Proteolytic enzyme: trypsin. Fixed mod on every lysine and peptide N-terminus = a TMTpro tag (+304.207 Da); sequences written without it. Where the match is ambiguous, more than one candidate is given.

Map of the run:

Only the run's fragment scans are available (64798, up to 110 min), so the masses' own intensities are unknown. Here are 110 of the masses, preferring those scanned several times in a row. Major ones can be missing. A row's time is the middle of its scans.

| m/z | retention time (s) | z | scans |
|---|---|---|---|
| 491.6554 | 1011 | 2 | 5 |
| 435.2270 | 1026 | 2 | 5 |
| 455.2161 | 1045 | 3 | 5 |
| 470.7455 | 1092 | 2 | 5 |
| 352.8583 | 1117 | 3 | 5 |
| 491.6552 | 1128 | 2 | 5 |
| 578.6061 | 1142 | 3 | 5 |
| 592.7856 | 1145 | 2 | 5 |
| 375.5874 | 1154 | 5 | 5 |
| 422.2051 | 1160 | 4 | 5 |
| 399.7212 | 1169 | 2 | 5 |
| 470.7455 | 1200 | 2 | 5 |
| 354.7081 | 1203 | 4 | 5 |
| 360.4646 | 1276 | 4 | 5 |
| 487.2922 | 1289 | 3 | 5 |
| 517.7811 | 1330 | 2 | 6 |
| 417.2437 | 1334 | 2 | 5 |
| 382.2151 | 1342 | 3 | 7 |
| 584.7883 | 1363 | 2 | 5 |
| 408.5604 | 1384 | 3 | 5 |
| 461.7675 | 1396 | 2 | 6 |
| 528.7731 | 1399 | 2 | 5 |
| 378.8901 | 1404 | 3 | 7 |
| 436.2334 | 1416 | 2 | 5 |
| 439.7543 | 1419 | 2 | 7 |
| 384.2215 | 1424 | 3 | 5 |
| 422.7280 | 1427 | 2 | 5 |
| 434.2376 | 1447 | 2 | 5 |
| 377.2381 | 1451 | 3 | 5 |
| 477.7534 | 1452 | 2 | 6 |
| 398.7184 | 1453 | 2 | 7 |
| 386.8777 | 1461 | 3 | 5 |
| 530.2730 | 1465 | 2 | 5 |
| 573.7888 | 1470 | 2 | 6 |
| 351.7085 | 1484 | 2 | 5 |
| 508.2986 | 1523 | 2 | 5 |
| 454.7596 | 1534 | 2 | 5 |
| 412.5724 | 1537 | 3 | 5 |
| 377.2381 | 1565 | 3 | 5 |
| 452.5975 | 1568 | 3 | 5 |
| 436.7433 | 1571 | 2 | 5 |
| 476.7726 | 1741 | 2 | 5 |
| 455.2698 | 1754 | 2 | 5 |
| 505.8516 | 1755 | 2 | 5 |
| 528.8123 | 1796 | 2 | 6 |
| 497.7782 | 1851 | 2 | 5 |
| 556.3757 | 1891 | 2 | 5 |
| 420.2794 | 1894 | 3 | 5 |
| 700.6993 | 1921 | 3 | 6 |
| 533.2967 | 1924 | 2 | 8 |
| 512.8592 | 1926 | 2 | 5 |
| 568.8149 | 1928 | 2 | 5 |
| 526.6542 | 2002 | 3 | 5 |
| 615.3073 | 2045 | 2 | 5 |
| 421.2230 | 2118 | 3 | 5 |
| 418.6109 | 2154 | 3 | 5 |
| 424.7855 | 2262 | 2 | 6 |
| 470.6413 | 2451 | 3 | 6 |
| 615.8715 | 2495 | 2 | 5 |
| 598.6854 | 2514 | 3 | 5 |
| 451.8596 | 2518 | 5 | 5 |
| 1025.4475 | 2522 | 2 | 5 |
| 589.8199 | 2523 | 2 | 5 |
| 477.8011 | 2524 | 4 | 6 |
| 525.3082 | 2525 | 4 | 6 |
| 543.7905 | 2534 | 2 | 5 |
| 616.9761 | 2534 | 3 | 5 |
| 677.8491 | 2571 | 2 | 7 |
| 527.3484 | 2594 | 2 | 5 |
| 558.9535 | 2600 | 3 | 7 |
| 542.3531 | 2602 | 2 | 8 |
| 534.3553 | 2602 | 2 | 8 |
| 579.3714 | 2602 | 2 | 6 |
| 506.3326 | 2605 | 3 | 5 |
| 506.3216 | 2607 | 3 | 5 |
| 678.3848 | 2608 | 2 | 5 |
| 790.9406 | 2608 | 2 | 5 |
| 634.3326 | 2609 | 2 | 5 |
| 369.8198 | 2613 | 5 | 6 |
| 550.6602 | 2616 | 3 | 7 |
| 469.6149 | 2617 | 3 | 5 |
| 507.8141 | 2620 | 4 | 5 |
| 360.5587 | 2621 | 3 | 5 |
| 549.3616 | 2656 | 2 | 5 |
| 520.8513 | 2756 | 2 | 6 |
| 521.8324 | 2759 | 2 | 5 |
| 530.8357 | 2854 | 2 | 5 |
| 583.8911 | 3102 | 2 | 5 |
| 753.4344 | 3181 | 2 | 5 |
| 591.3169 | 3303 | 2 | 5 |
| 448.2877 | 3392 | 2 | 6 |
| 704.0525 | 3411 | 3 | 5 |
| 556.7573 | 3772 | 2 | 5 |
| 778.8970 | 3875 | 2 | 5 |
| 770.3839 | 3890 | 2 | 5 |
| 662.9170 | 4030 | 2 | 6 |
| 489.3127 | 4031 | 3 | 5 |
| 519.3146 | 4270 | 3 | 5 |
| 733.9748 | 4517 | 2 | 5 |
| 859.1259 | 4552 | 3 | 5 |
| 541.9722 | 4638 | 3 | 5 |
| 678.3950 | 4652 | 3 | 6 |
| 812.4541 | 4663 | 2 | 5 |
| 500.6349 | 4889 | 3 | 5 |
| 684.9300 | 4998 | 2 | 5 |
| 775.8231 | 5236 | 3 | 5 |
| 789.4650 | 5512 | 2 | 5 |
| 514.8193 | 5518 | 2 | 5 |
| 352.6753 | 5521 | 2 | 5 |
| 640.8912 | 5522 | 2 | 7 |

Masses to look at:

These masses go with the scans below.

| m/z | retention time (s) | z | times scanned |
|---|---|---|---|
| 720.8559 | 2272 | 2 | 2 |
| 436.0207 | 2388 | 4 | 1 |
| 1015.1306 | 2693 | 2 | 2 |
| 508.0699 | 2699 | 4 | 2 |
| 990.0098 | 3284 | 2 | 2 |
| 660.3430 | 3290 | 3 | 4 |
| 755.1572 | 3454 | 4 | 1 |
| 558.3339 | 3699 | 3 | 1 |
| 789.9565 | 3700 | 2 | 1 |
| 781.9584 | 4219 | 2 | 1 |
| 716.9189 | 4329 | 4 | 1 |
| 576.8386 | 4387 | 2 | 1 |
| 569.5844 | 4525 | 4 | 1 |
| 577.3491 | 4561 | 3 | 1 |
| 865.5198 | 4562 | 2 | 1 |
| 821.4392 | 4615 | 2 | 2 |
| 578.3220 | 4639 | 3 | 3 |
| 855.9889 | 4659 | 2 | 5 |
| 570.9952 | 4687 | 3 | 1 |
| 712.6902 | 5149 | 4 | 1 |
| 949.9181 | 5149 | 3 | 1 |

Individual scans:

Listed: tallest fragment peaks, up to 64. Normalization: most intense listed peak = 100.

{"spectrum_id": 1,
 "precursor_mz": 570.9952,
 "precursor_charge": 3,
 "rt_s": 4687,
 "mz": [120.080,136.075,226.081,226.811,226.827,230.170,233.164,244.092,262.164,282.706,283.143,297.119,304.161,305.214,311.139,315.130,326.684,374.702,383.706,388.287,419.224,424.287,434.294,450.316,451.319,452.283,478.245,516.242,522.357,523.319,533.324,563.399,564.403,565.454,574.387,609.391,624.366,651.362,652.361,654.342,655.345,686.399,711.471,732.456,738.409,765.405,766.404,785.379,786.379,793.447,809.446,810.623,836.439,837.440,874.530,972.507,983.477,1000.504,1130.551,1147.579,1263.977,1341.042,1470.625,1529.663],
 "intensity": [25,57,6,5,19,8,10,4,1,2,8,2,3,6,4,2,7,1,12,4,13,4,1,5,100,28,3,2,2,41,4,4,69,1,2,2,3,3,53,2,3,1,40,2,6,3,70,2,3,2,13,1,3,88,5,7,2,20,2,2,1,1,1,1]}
Peptide: FAENAYFIK
Est. probability: 0.99
Could also be: none
Fragment annotation: 120.08 [Imm-F], 136.08 [Imm-Y], 226.08 [internal EN-H2O], 244.09 [internal EN], 282.71 [y2^2], 283.14 [internal YF-CO], 297.12 [internal AEN-H2O], 305.21 [cleaved tag], 311.14 [internal YF], 315.13 [internal AEN], 424.29 [a1], 434.29 [y1-NH3], 451.32 [y1], 452.28 [b1], 523.32 [b2], 564.40 [y2], 624.37 [a3], 652.36 [b3], 711.47 [y3], 738.41 [a4], 766.40 [b4], 809.45 [a5], 837.44 [b5], 874.53 [y4], 972.51 [a6], 983.48 [b6-NH3], 1000.50 [b6], 1130.55 [b7-NH3], 1147.58 [b7]

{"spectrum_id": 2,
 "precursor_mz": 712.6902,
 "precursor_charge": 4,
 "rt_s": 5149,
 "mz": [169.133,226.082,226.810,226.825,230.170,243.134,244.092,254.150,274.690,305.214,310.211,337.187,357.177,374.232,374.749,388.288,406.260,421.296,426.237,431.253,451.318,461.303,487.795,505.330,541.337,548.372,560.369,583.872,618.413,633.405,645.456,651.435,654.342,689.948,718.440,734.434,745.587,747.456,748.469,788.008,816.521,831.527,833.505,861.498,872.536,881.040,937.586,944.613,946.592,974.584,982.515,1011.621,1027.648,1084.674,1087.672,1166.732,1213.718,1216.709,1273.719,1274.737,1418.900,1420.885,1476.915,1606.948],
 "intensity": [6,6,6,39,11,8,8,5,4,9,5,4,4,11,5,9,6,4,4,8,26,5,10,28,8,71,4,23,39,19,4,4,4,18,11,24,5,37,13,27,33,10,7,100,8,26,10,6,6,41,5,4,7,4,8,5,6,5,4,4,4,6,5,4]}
Peptide: TVLENIIEGPVIVKGEPK
Est. probability: 0.99
Could also be: none
Fragment annotation: 226.08 [internal EN-H2O], 243.13 [internal LE], 244.09 [internal EN], 254.15 [internal GPV], 274.69 [y2^2], 305.21 [cleaved tag], 310.21 [internal PVI], 357.18 [internal LEN], 406.26 [b1], 451.32 [y1], 505.33 [b2], 548.37 [y2], 583.87 [y5^2], 618.41 [b3], 633.41 [y6^2], 645.46 [internal IVK], 689.95 [y7^2], 718.44 [internal VKGE], 734.43 [y4], 747.46 [b4], 788.01 [y9^2], 816.52 [y10^2], 833.51 [a5], 861.50 [b5], 881.04 [y11^2], 937.59 [y12^2], 946.59 [a6], 974.58 [b6], 1087.67 [b7], 1166.73 [y5], 1216.71 [b8], 1273.72 [b9]

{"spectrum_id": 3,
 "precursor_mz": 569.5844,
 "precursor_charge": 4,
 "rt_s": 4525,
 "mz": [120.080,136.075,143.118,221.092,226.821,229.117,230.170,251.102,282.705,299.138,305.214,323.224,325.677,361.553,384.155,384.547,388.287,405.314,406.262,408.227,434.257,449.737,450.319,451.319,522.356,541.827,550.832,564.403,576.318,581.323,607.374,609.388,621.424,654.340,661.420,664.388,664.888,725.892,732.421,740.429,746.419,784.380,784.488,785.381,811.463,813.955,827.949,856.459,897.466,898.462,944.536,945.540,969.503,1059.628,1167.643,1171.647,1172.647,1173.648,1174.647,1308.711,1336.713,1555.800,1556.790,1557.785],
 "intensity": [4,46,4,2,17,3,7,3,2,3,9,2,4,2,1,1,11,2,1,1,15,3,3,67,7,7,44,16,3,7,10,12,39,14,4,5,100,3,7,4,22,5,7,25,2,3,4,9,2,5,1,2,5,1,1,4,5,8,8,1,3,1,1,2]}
Peptide: EFSKLDYYGLK
Est. probability: 0.99
Could also be: none
Fragment annotation: 120.08 [Imm-F], 136.08 [Imm-Y], 221.09 [internal YG], 229.12 [internal LD], 282.71 [y2^2], 305.21 [cleaved tag], 384.16 [internal YYG], 406.26 [a1], 434.26 [b1], 451.32 [y1], 541.83 [b4-H2O^2], 550.83 [b4^2], 564.40 [y2], 581.32 [b2], 607.37 [b5^2], 621.42 [y3], 661.42 [internal KLD], 664.89 [b6^2], 746.42 [b7^2], 784.49 [y4], 827.95 [b8^2], 856.46 [b9^2]
Further peaks fit a co-eluting peptide: YADMLAMSAK [z=3] - 522.36 [y2], 609.39 [y3], 654.34 [b3], 740.43 [y4], 785.38 [b4], 811.46 [y5], 898.46 [b5], 969.50 [b6]

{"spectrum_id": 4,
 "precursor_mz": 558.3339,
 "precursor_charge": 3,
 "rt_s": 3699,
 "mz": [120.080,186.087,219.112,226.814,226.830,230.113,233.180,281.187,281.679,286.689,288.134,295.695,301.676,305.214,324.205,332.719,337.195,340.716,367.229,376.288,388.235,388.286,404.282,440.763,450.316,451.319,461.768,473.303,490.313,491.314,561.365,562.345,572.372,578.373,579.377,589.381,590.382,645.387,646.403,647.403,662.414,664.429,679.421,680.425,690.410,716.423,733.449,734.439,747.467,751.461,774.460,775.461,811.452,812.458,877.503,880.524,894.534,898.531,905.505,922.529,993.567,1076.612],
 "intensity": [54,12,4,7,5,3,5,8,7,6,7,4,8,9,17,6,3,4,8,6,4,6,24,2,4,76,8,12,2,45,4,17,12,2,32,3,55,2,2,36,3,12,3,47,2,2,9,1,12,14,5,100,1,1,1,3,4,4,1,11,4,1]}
Peptide: VSVGQFATQK
Est. probability: 0.99
Could also be: none
Fragment annotation: 120.08 [Imm-F], 186.09 [internal GQ], 219.11 [internal FA], 230.11 [internal TQ], 281.68 [y2-NH3^2], 305.21 [cleaved tag], 340.72 [y3^2], 367.23 [y4-H2O^2], 376.29 [a1], 404.28 [b1], 440.76 [y5-H2O^2], 451.32 [y1], 473.30 [b2-H2O], 491.31 [b2], 561.37 [y2-H2O], 562.35 [y2-NH3], 572.37 [b3-H2O], 579.38 [y2], 590.38 [b3], 647.40 [b4], 662.41 [y3-H2O], 680.43 [y3], 733.45 [y4-H2O], 734.44 [y4-NH3], 747.47 [a5], 751.46 [y4], 775.46 [b5], 880.52 [y5-H2O], 894.53 [a6], 898.53 [y5], 905.51 [b6-NH3], 922.53 [b6], 993.57 [b7], 1076.61 [b8-H2O]

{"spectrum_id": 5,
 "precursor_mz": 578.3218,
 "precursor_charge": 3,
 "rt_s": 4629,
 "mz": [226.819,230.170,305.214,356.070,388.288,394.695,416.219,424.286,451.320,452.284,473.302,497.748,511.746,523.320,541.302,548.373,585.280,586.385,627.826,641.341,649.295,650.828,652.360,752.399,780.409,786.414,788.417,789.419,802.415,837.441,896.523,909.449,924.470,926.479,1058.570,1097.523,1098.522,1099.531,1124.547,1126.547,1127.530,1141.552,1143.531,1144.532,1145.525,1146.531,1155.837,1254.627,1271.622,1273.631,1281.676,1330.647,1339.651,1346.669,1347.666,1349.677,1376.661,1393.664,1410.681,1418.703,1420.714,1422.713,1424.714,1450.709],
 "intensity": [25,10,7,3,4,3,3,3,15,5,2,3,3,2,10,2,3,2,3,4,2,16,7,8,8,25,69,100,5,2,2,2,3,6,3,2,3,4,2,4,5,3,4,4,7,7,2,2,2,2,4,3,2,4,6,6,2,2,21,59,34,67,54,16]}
Peptide: not identified

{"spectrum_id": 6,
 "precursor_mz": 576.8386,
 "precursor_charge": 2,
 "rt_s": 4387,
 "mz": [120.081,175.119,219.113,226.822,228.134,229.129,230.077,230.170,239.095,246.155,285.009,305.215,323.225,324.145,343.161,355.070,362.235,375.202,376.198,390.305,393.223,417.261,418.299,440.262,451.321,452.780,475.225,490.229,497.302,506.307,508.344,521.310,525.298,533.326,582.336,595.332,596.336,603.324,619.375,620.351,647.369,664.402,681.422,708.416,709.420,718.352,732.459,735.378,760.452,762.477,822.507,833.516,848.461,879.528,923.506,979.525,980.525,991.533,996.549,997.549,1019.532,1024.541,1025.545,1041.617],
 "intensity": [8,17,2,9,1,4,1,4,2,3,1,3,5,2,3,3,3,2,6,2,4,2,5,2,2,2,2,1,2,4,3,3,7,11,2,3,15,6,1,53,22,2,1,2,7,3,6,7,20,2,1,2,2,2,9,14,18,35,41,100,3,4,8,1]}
Peptide: LDNLFAR
Est. probability: 0.99
Could also be: none
Fragment annotation: 120.08 [Imm-F], 175.12 [y1], 229.13 [y2-NH3], 246.16 [y2], 305.22 [cleaved tag], 343.16 [internal DNL], 375.20 [internal NLF], 376.20 [y3-NH3], 390.31 [a1], 393.22 [y3], 418.30 [b1], 490.23 [internal DNLF], 506.31 [y4], 533.33 [b2], 603.32 [y5-NH3], 619.38 [a3], 620.35 [y5], 647.37 [b3], 718.35 [y6-NH3], 732.46 [a4], 735.38 [y6], 760.45 [b4]

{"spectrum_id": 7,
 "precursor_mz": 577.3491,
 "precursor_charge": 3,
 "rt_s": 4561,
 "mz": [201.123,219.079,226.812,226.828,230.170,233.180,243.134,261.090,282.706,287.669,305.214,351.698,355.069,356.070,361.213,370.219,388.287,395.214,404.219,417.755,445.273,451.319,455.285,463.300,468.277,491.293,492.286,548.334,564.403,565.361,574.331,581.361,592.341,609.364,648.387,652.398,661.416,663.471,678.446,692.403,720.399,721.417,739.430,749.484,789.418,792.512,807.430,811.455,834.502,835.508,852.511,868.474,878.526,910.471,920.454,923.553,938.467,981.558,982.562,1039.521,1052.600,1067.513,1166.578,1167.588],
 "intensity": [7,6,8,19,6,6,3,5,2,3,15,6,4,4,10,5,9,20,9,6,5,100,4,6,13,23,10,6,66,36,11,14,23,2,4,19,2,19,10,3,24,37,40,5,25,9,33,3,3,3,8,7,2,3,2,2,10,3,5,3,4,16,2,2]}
Peptide: YIASIEALNK
Est. probability: 0.99
Could also be: none
Fragment annotation: 305.21 [cleaved tag], 451.32 [y1], 468.28 [b1], 548.33 [y2-NH3], 565.36 [y2], 581.36 [b2], 652.40 [b3], 661.42 [y3-NH3], 678.45 [y3], 721.42 [b4-H2O], 739.43 [b4], 749.48 [y4], 834.50 [b5-H2O], 835.51 [b5-H2O M+1], 852.51 [b5], 878.53 [y5], 981.56 [b6], 1052.60 [b7]
Further peaks fit a co-eluting peptide: WTQSMEVLK [z=3] - 564.40 [y2], 592.34 [b2], 663.47 [y3], 720.40 [b3], 792.51 [y4], 807.43 [b4], 923.55 [y5], 938.47 [b5], 1067.51 [b6], 1166.58 [b7]

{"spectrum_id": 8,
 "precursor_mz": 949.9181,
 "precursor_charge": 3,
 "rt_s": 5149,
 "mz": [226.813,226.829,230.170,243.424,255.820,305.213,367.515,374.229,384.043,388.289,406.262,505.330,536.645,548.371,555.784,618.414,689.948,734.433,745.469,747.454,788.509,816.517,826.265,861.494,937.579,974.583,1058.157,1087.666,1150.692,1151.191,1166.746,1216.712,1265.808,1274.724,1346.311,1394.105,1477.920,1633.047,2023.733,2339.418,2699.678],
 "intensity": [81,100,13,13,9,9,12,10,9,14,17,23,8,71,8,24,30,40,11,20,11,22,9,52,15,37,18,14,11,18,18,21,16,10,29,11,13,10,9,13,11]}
Same neutral mass as scan 2, in a different charge state and at about the same time. Shared peaks include scan 2's b7, b8, y2, y4, y5, y7^2, y10^2 and y12^2.
Peptide: TVLENIIEGPVIVKGEPK
Est. probability: 0.99
Could also be: none
Fragment annotation: 305.21 [cleaved tag], 406.26 [b1], 505.33 [b2], 548.37 [y2], 618.41 [b3], 689.95 [y7^2], 734.43 [y4], 747.45 [b4], 816.52 [y10^2], 861.49 [b5], 937.58 [y12^2], 974.58 [b6], 1087.67 [b7], 1150.69 [b16^2], 1151.19 [b16^2 M+1], 1166.75 [y5], 1216.71 [b8], 1265.81 [y6]

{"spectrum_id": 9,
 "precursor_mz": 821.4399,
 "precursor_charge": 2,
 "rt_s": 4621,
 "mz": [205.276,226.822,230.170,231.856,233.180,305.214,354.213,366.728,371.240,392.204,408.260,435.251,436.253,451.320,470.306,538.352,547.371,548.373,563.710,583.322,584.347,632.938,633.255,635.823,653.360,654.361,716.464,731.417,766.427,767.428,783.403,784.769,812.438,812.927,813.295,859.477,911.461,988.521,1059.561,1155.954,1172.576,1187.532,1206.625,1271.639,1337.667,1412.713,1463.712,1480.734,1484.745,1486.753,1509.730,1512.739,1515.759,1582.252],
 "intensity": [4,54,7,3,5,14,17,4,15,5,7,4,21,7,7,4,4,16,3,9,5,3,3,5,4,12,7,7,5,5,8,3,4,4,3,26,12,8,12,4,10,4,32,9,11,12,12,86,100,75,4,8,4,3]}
Peptide: MFAEQFNVPVR
Est. probability: 0.99
Could also be: none
Fragment annotation: 305.21 [cleaved tag], 354.21 [y3-NH3], 371.24 [y3], 408.26 [a1], 436.25 [b1], 470.31 [y4], 583.32 [b2], 584.35 [y5], 654.36 [b3], 731.42 [y6], 783.40 [b4], 812.44 [p-H2O^2], 812.93 [p-NH3^2], 859.48 [y7], 911.46 [b5], 988.52 [y8], 1059.56 [y9], 1172.58 [b7], 1206.63 [y10], 1271.64 [b8]

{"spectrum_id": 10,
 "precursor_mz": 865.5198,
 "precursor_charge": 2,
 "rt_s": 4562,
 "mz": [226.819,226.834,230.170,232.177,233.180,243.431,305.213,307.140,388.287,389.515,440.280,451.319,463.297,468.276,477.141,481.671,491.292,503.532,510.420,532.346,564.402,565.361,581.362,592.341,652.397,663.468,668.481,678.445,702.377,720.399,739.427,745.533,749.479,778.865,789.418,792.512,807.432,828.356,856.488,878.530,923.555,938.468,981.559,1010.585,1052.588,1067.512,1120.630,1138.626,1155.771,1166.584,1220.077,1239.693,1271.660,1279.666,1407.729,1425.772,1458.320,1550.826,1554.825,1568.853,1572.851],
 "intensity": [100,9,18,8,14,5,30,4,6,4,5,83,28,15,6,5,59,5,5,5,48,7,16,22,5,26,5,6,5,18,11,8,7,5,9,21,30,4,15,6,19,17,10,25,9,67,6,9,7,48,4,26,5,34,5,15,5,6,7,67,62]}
The same neutral mass as scan 7, in a different charge state and at about the same time. The peaks in common include that scan's b4, b6, b7, y1, y2, y3, y4 and y5.
Peptide: YIASIEALNK
Est. probability: 0.99
Could also be: none
Fragment annotation: 305.21 [cleaved tag], 440.28 [a1], 451.32 [y1], 468.28 [b1], 565.36 [y2], 581.36 [b2], 652.40 [b3], 678.45 [y3], 739.43 [b4], 749.48 [y4], 878.53 [y5], 981.56 [b6], 1052.59 [b7]
Further peaks fit a co-eluting peptide: WTQSMEVLK [z=2] - 564.40 [y2], 592.34 [b2], 663.47 [y3], 720.40 [b3], 792.51 [y4], 807.43 [b4], 923.56 [y5], 938.47 [b5], 1010.59 [y6], 1067.51 [b6], 1166.58 [b7], 1239.69 [y8], 1279.67 [b8]

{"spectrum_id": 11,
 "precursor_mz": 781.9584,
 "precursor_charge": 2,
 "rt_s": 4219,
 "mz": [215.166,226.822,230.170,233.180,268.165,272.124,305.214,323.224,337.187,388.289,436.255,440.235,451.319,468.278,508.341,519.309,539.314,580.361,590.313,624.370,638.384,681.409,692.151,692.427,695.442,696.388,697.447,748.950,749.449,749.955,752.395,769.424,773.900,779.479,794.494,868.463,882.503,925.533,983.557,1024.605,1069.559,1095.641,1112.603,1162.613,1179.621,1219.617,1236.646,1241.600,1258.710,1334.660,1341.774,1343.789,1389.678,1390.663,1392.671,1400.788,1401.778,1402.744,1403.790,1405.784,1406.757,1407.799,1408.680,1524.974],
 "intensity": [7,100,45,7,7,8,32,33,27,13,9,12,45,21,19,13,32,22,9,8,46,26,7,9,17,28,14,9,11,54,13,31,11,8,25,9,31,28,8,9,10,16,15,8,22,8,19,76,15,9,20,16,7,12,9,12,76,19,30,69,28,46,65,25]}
Peptide: YAVMLTEK
Est. probability: 0.99
Could also be: none
Fragment annotation: 305.21 [cleaved tag], 451.32 [y1], 468.28 [b1], 539.31 [b2], 580.36 [y2], 638.38 [b3], 681.41 [y3], 769.42 [b4], 794.49 [y4], 882.50 [b5], 925.53 [y5], 983.56 [b6], 1024.61 [y6], 1095.64 [y7], 1112.60 [b7]

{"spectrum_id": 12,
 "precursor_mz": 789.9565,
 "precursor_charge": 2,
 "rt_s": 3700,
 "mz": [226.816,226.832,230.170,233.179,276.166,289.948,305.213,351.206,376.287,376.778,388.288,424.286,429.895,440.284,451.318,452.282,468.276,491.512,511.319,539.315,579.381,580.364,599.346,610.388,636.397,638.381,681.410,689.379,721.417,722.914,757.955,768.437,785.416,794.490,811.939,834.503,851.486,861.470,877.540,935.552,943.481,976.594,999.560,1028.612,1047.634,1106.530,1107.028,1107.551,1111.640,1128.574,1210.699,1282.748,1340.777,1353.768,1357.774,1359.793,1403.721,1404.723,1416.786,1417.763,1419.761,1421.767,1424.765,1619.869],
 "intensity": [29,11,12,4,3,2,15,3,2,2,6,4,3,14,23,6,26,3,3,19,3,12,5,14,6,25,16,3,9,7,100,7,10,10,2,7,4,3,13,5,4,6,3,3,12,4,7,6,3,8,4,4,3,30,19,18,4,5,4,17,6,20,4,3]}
Compared with scan 11, the neutral mass is about 16.00 Da heavier. Shared peaks include that scan's b1, b2, b3, y1, y2, y3 and y4. Shifted by that mass: that scan's b4 to 785.42, b6 to 999.56, b7 to 1128.57, y7 to 1111.64.
Peptide: YAVM[Oxidation]LTEK
Est. probability: 0.99
Could also be: none
Fragment annotation: 305.21 [cleaved tag], 440.28 [a1], 451.32 [y1], 468.28 [b1], 511.32 [a2], 539.32 [b2], 580.36 [y2], 610.39 [a3], 638.38 [b3], 681.41 [y3], 721.42 [b4-CH4SO], 757.96 [p-CH4SO^2], 785.42 [b4], 794.49 [y4], 834.50 [b5-CH4SO], 935.55 [b6-CH4SO], 976.59 [y6-CH4SO], 999.56 [b6], 1047.63 [y7-CH4SO], 1111.64 [y7], 1128.57 [b7]

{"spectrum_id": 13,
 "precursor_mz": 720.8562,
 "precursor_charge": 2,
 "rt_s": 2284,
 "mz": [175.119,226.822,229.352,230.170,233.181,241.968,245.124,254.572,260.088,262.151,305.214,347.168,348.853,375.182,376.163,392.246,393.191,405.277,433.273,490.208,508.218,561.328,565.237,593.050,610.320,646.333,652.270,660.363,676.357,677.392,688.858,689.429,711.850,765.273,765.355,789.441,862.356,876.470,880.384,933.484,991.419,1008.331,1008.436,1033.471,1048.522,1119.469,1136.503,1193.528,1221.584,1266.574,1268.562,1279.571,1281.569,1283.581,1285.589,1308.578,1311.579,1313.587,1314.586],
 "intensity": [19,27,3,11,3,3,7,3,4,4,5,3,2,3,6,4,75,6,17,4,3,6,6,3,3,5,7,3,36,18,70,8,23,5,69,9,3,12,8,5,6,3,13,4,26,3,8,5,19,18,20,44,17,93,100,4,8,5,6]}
Peptide: QQDLSGDMSR
Est. probability: 0.99
Could also be: none
Fragment annotation: 175.12 [y1], 245.12 [y2-NH3], 260.09 [internal SGD], 262.15 [y2], 305.21 [cleaved tag], 375.18 [y3-H2O], 376.16 [y3-NH3], 393.19 [y3], 405.28 [a1], 433.27 [b1], 490.21 [y4-H2O], 508.22 [y4], 561.33 [b2], 565.24 [y5], 652.27 [y6], 676.36 [b3], 711.85 [p-H2O^2], 765.36 [y7], 789.44 [b4], 876.47 [b5], 880.38 [y8], 933.48 [b6], 991.42 [y9-NH3], 1008.44 [y9], 1048.52 [b7]

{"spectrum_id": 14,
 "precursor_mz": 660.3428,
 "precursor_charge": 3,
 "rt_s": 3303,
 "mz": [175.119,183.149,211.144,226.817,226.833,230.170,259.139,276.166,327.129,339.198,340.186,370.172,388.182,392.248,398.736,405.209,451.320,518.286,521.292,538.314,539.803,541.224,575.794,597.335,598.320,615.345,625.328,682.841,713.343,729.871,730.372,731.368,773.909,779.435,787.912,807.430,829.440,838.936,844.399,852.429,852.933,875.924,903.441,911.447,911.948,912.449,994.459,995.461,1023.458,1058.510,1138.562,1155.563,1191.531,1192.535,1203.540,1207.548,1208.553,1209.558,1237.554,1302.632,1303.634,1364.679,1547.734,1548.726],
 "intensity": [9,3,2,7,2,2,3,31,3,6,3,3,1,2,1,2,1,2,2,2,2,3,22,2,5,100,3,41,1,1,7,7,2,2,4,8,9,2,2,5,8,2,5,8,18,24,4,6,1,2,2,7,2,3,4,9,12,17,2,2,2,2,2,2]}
Peptide: SERFPNDVDPIETR
Est. probability: 0.99
Could also be: none
Fragment annotation: 175.12 [y1], 183.15 [internal PI-CO], 211.14 [internal PI], 259.14 [y2-NH3], 276.17 [y2], 327.13 [internal PND], 339.20 [b3^2], 340.19 [internal PIE], 388.18 [y3-NH3], 392.25 [b1], 405.21 [y3], 521.29 [b2], 541.22 [internal PNDVD], 575.79 [b7^2], 597.34 [y5-H2O], 598.32 [y5-NH3], 615.35 [y5], 625.33 [b8^2], 682.84 [b9^2], 713.34 [y6-NH3], 729.87 [y12^2], 730.37 [y6], 731.37 [b10^2], 787.91 [b11^2], 807.43 [b4-NH3], 829.44 [y7], 852.43 [b12^2], 852.93 [b12^2 M+1], 1058.51 [y9], 1155.56 [y10], 1302.63 [y11], 1303.63 [y11 M+1], 1364.68 [b9]

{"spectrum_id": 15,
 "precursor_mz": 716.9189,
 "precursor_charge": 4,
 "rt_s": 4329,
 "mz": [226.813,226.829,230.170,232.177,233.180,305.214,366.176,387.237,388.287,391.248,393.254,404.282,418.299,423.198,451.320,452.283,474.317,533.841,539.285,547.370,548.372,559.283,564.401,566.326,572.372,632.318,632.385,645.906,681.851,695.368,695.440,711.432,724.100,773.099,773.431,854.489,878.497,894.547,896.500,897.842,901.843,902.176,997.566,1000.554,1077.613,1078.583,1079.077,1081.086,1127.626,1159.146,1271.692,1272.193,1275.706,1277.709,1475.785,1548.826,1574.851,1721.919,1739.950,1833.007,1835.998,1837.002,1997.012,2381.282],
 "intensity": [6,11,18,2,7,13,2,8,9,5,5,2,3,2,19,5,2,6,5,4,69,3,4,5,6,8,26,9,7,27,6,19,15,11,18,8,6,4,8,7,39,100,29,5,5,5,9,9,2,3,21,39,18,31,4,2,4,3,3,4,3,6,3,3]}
Peptide: FNEPERGEVIVFKYPK
Est. probability: 0.99
Could also be: none
Fragment annotation: 305.21 [cleaved tag], 451.32 [y1], 452.28 [b1], 539.29 [b6^2], 548.37 [y2], 559.28 [b7-NH3^2], 566.33 [b2], 572.37 [y4^2], 632.32 [b8^2], 645.91 [y5^2], 681.85 [b9^2], 695.37 [b3], 695.44 [y6^2], 711.43 [y3], 724.10 [y13^3], 773.10 [b14^3], 773.43 [b14^3 M+1], 894.55 [y10^2], 1077.61 [b13^2], 1159.15 [b14^2], 1475.79 [b10], 1574.85 [b11], 1721.92 [b12]

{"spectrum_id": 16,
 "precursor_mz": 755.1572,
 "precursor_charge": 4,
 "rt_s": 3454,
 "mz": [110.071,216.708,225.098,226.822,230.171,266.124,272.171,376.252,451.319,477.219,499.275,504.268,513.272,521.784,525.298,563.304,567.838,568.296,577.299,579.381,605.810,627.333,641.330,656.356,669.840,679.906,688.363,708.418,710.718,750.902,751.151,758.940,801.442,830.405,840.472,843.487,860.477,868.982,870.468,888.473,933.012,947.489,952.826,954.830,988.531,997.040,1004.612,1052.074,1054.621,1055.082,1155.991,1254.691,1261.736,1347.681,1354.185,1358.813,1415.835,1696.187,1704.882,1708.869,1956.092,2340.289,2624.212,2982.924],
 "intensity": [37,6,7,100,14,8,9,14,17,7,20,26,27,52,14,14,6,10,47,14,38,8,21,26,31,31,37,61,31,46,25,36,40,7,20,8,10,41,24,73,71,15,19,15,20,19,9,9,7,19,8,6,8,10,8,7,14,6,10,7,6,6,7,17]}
Peptide: YGYLSHQGAGYTGPGSLTAQKPR
Est. probability: 0.99
Could also be: none
Fragment annotation: 110.07 [Imm-H], 225.10 [internal SH], 266.12 [internal HQ], 272.17 [y2], 504.27 [b6-H2O^2], 513.27 [b6^2], 525.30 [b2], 568.30 [b7-H2O^2], 577.30 [b7^2], 605.81 [b8^2], 641.33 [b9^2], 669.84 [b10^2], 679.91 [y10^2], 688.36 [b3], 708.42 [y11^2], 710.72 [y18^3], 750.90 [p-NH3^4], 751.15 [p-NH3^4 M+1], 758.94 [y12^2], 801.44 [b4], 830.41 [b13^2], 840.47 [y13^2], 860.48 [y14-NH3^2], 868.98 [y14^2], 870.47 [b5-H2O], 888.47 [b5], 933.01 [y16^2], 988.53 [y17-NH3^2], 997.04 [y17^2], 1004.61 [y6], 1358.81 [y10], 1415.84 [y11]

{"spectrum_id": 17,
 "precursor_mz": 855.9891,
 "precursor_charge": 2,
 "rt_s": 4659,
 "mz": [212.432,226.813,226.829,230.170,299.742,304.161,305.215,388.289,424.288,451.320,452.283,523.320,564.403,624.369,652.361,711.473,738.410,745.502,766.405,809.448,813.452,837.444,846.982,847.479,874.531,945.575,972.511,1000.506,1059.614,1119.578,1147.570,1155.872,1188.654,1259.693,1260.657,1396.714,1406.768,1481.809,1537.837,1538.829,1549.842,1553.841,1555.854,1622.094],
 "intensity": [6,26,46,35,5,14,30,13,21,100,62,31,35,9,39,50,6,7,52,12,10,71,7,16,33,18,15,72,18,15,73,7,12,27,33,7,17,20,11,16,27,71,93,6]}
Same neutral mass as scan 1, at another charge and at about the same time. Recurring here: scan 1's b4, b5, b6, b7, y1, y2, y3 and y4.
Peptide: FAENAYFIK
Est. probability: 0.99
Could also be: none
Fragment annotation: 305.22 [cleaved tag], 424.29 [a1], 451.32 [y1], 452.28 [b1], 523.32 [b2], 564.40 [y2], 624.37 [a3], 652.36 [b3], 711.47 [y3], 738.41 [a4], 766.41 [b4], 809.45 [a5], 837.44 [b5], 846.98 [p-H2O^2], 847.48 [p-NH3^2], 874.53 [y4], 945.58 [y5], 972.51 [a6], 1000.51 [b6], 1059.61 [y6], 1119.58 [a7], 1147.57 [b7], 1188.65 [y7], 1259.69 [y8], 1260.66 [b8]

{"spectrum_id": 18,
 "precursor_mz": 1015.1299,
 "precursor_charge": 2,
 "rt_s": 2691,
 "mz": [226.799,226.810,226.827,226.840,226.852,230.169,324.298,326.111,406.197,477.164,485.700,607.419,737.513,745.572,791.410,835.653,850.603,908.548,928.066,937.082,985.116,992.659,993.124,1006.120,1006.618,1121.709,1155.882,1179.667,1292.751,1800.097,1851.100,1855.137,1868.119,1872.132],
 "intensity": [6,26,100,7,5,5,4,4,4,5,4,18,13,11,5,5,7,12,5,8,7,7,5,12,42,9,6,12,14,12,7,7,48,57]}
Peptide: KLAAEATEKR
Est. probability: 0.99
Could also be: none
Fragment annotation: 607.42 [y2], 737.51 [b1], 850.60 [b2], 908.55 [y5], 928.07 [b9^2], 992.66 [b4], 1006.12 [p-H2O^2], 1006.62 [p-NH3^2], 1121.71 [b5], 1179.67 [y8], 1292.75 [y9], 1855.14 [b9]

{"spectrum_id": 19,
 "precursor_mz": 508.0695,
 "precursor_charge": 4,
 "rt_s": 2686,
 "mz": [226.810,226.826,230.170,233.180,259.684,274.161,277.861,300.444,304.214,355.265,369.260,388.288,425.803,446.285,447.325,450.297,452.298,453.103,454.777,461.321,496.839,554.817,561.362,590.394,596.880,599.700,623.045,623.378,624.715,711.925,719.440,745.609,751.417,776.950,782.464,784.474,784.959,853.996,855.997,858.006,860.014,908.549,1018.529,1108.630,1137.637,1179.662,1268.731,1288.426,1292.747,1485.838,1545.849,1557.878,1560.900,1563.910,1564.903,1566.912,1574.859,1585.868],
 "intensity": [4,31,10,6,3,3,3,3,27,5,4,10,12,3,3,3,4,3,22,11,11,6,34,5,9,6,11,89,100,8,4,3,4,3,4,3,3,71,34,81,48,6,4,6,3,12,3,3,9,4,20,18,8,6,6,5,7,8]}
Same neutral mass as scan 18, at another charge and at about the same time. Shared peaks include that scan's y5, y8 and y9.
Peptide: KLAAEATEKR
Est. probability: 0.99
Could also be: none
Fragment annotation: 304.21 [y2^2], 369.26 [b1^2], 425.80 [b2^2], 454.78 [y5^2], 461.32 [b3^2], 496.84 [b4^2], 554.82 [y7^2], 561.36 [b5^2], 590.39 [y2-NH3], 596.88 [b6^2], 711.93 [b8^2], 719.44 [y3-NH3], 908.55 [y5], 1108.63 [y7], 1179.66 [y8], 1292.75 [y9]

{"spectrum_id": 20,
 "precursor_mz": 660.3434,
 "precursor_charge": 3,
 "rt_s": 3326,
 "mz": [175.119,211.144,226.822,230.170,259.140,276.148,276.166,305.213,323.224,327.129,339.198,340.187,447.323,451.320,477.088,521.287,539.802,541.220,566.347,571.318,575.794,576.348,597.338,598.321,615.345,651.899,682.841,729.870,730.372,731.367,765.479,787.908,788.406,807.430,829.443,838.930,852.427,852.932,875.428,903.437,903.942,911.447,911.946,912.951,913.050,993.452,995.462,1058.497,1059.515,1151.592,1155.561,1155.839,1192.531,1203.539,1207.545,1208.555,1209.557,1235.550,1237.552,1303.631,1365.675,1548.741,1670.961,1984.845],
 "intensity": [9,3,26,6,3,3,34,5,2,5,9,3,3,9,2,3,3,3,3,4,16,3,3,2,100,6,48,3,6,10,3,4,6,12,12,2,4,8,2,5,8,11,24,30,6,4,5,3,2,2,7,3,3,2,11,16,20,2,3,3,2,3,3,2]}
The same precursor as scan 14 and at about the same time. The peaks in common include that scan's b12^2, y1, y2, y5, y6, y7, y10 and y12^2.
Peptide: SERFPNDVDPIETR
Est. probability: 0.99
Could also be: none
Fragment annotation: 175.12 [y1], 211.14 [internal PI], 259.14 [y2-NH3], 276.17 [y2], 305.21 [cleaved tag], 327.13 [internal PND], 339.20 [b3^2], 340.19 [internal PIE], 521.29 [b2], 575.79 [b7^2], 597.34 [y5-H2O], 598.32 [y5-NH3], 615.35 [y5], 682.84 [b9^2], 729.87 [y12^2], 730.37 [y6], 731.37 [b10^2], 787.91 [b11^2], 788.41 [b11^2 M+1], 807.43 [b4-NH3], 829.44 [y7], 852.43 [b12^2], 1155.56 [y10]

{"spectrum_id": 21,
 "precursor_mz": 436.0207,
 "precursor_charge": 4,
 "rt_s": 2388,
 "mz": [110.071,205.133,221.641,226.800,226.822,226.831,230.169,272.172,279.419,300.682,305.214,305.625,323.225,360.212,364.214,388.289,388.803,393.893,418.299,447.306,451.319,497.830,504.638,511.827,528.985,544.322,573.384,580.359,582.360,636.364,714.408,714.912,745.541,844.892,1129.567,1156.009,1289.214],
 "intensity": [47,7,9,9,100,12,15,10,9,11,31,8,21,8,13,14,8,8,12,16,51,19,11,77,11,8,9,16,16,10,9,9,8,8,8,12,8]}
Peptide: VGKEHMK
Est. probability: 0.95
Could also be: none
Fragment annotation: 110.07 [Imm-H], 305.21 [cleaved tag], 360.21 [y3^2], 447.31 [b3^2], 451.32 [y1], 511.83 [b4^2], 580.36 [b5^2], 582.36 [y2]

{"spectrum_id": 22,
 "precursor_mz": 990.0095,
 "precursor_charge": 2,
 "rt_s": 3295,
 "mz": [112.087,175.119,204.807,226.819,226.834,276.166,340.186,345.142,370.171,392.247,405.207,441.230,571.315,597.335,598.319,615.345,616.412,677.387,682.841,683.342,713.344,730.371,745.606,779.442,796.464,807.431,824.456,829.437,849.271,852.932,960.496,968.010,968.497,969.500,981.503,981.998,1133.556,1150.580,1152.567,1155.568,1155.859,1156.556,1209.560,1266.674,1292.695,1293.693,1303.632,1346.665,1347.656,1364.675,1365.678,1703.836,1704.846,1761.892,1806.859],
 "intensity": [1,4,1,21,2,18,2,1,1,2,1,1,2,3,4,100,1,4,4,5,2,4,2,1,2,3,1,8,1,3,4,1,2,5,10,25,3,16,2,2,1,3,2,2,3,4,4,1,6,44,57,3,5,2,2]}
The same neutral mass as scan 14, in a different charge state and at about the same time. Shared peaks include that scan's b9^2, y1, y2, y3, y5, y6, y7 and y10.
Peptide: SERFPNDVDPIETR
Est. probability: 0.99
Could also be: none
Fragment annotation: 112.09 [Imm-R-NH3], 175.12 [y1], 276.17 [y2], 340.19 [internal PIE], 392.25 [b1], 405.21 [y3], 441.23 [internal PIET], 597.34 [y5-H2O], 598.32 [y5-NH3], 615.35 [y5], 677.39 [b3], 682.84 [b9^2], 683.34 [b9^2 M+1], 713.34 [y6-NH3], 730.37 [y6], 796.46 [a4], 807.43 [b4-NH3], 824.46 [b4], 829.44 [y7], 981.50 [p-NH3^2], 1133.56 [b7-NH3], 1150.58 [b7], 1155.57 [y10], 1346.67 [b9-H2O], 1347.66 [b9-NH3], 1364.68 [b9], 1365.68 [b9 M+1]

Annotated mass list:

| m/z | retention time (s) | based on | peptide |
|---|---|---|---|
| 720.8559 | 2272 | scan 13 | QQDLSGDMSR |
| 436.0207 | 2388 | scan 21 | VGKEHMK |
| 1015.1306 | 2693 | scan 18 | KLAAEATEKR |
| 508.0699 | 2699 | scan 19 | KLAAEATEKR |
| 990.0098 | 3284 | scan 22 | SERFPNDVDPIETR |
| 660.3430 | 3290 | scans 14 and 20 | SERFPNDVDPIETR |
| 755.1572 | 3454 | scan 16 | YGYLSHQGAGYTGPGSLTAQKPR |
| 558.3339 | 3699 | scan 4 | VSVGQFATQK |
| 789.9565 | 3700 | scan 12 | YAVM[Oxidation]LTEK |
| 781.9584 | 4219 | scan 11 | YAVMLTEK |
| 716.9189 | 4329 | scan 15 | FNEPERGEVIVFKYPK |
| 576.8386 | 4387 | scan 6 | LDNLFAR |
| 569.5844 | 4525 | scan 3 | EFSKLDYYGLK |
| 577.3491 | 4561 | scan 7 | YIASIEALNK |
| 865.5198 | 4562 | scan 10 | YIASIEALNK |
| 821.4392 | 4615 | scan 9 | MFAEQFNVPVR |
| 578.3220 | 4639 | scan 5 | unassigned |
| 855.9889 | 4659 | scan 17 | FAENAYFIK |
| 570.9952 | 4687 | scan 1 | FAENAYFIK |
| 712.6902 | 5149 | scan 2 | TVLENIIEGPVIVKGEPK |
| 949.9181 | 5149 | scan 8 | TVLENIIEGPVIVKGEPK |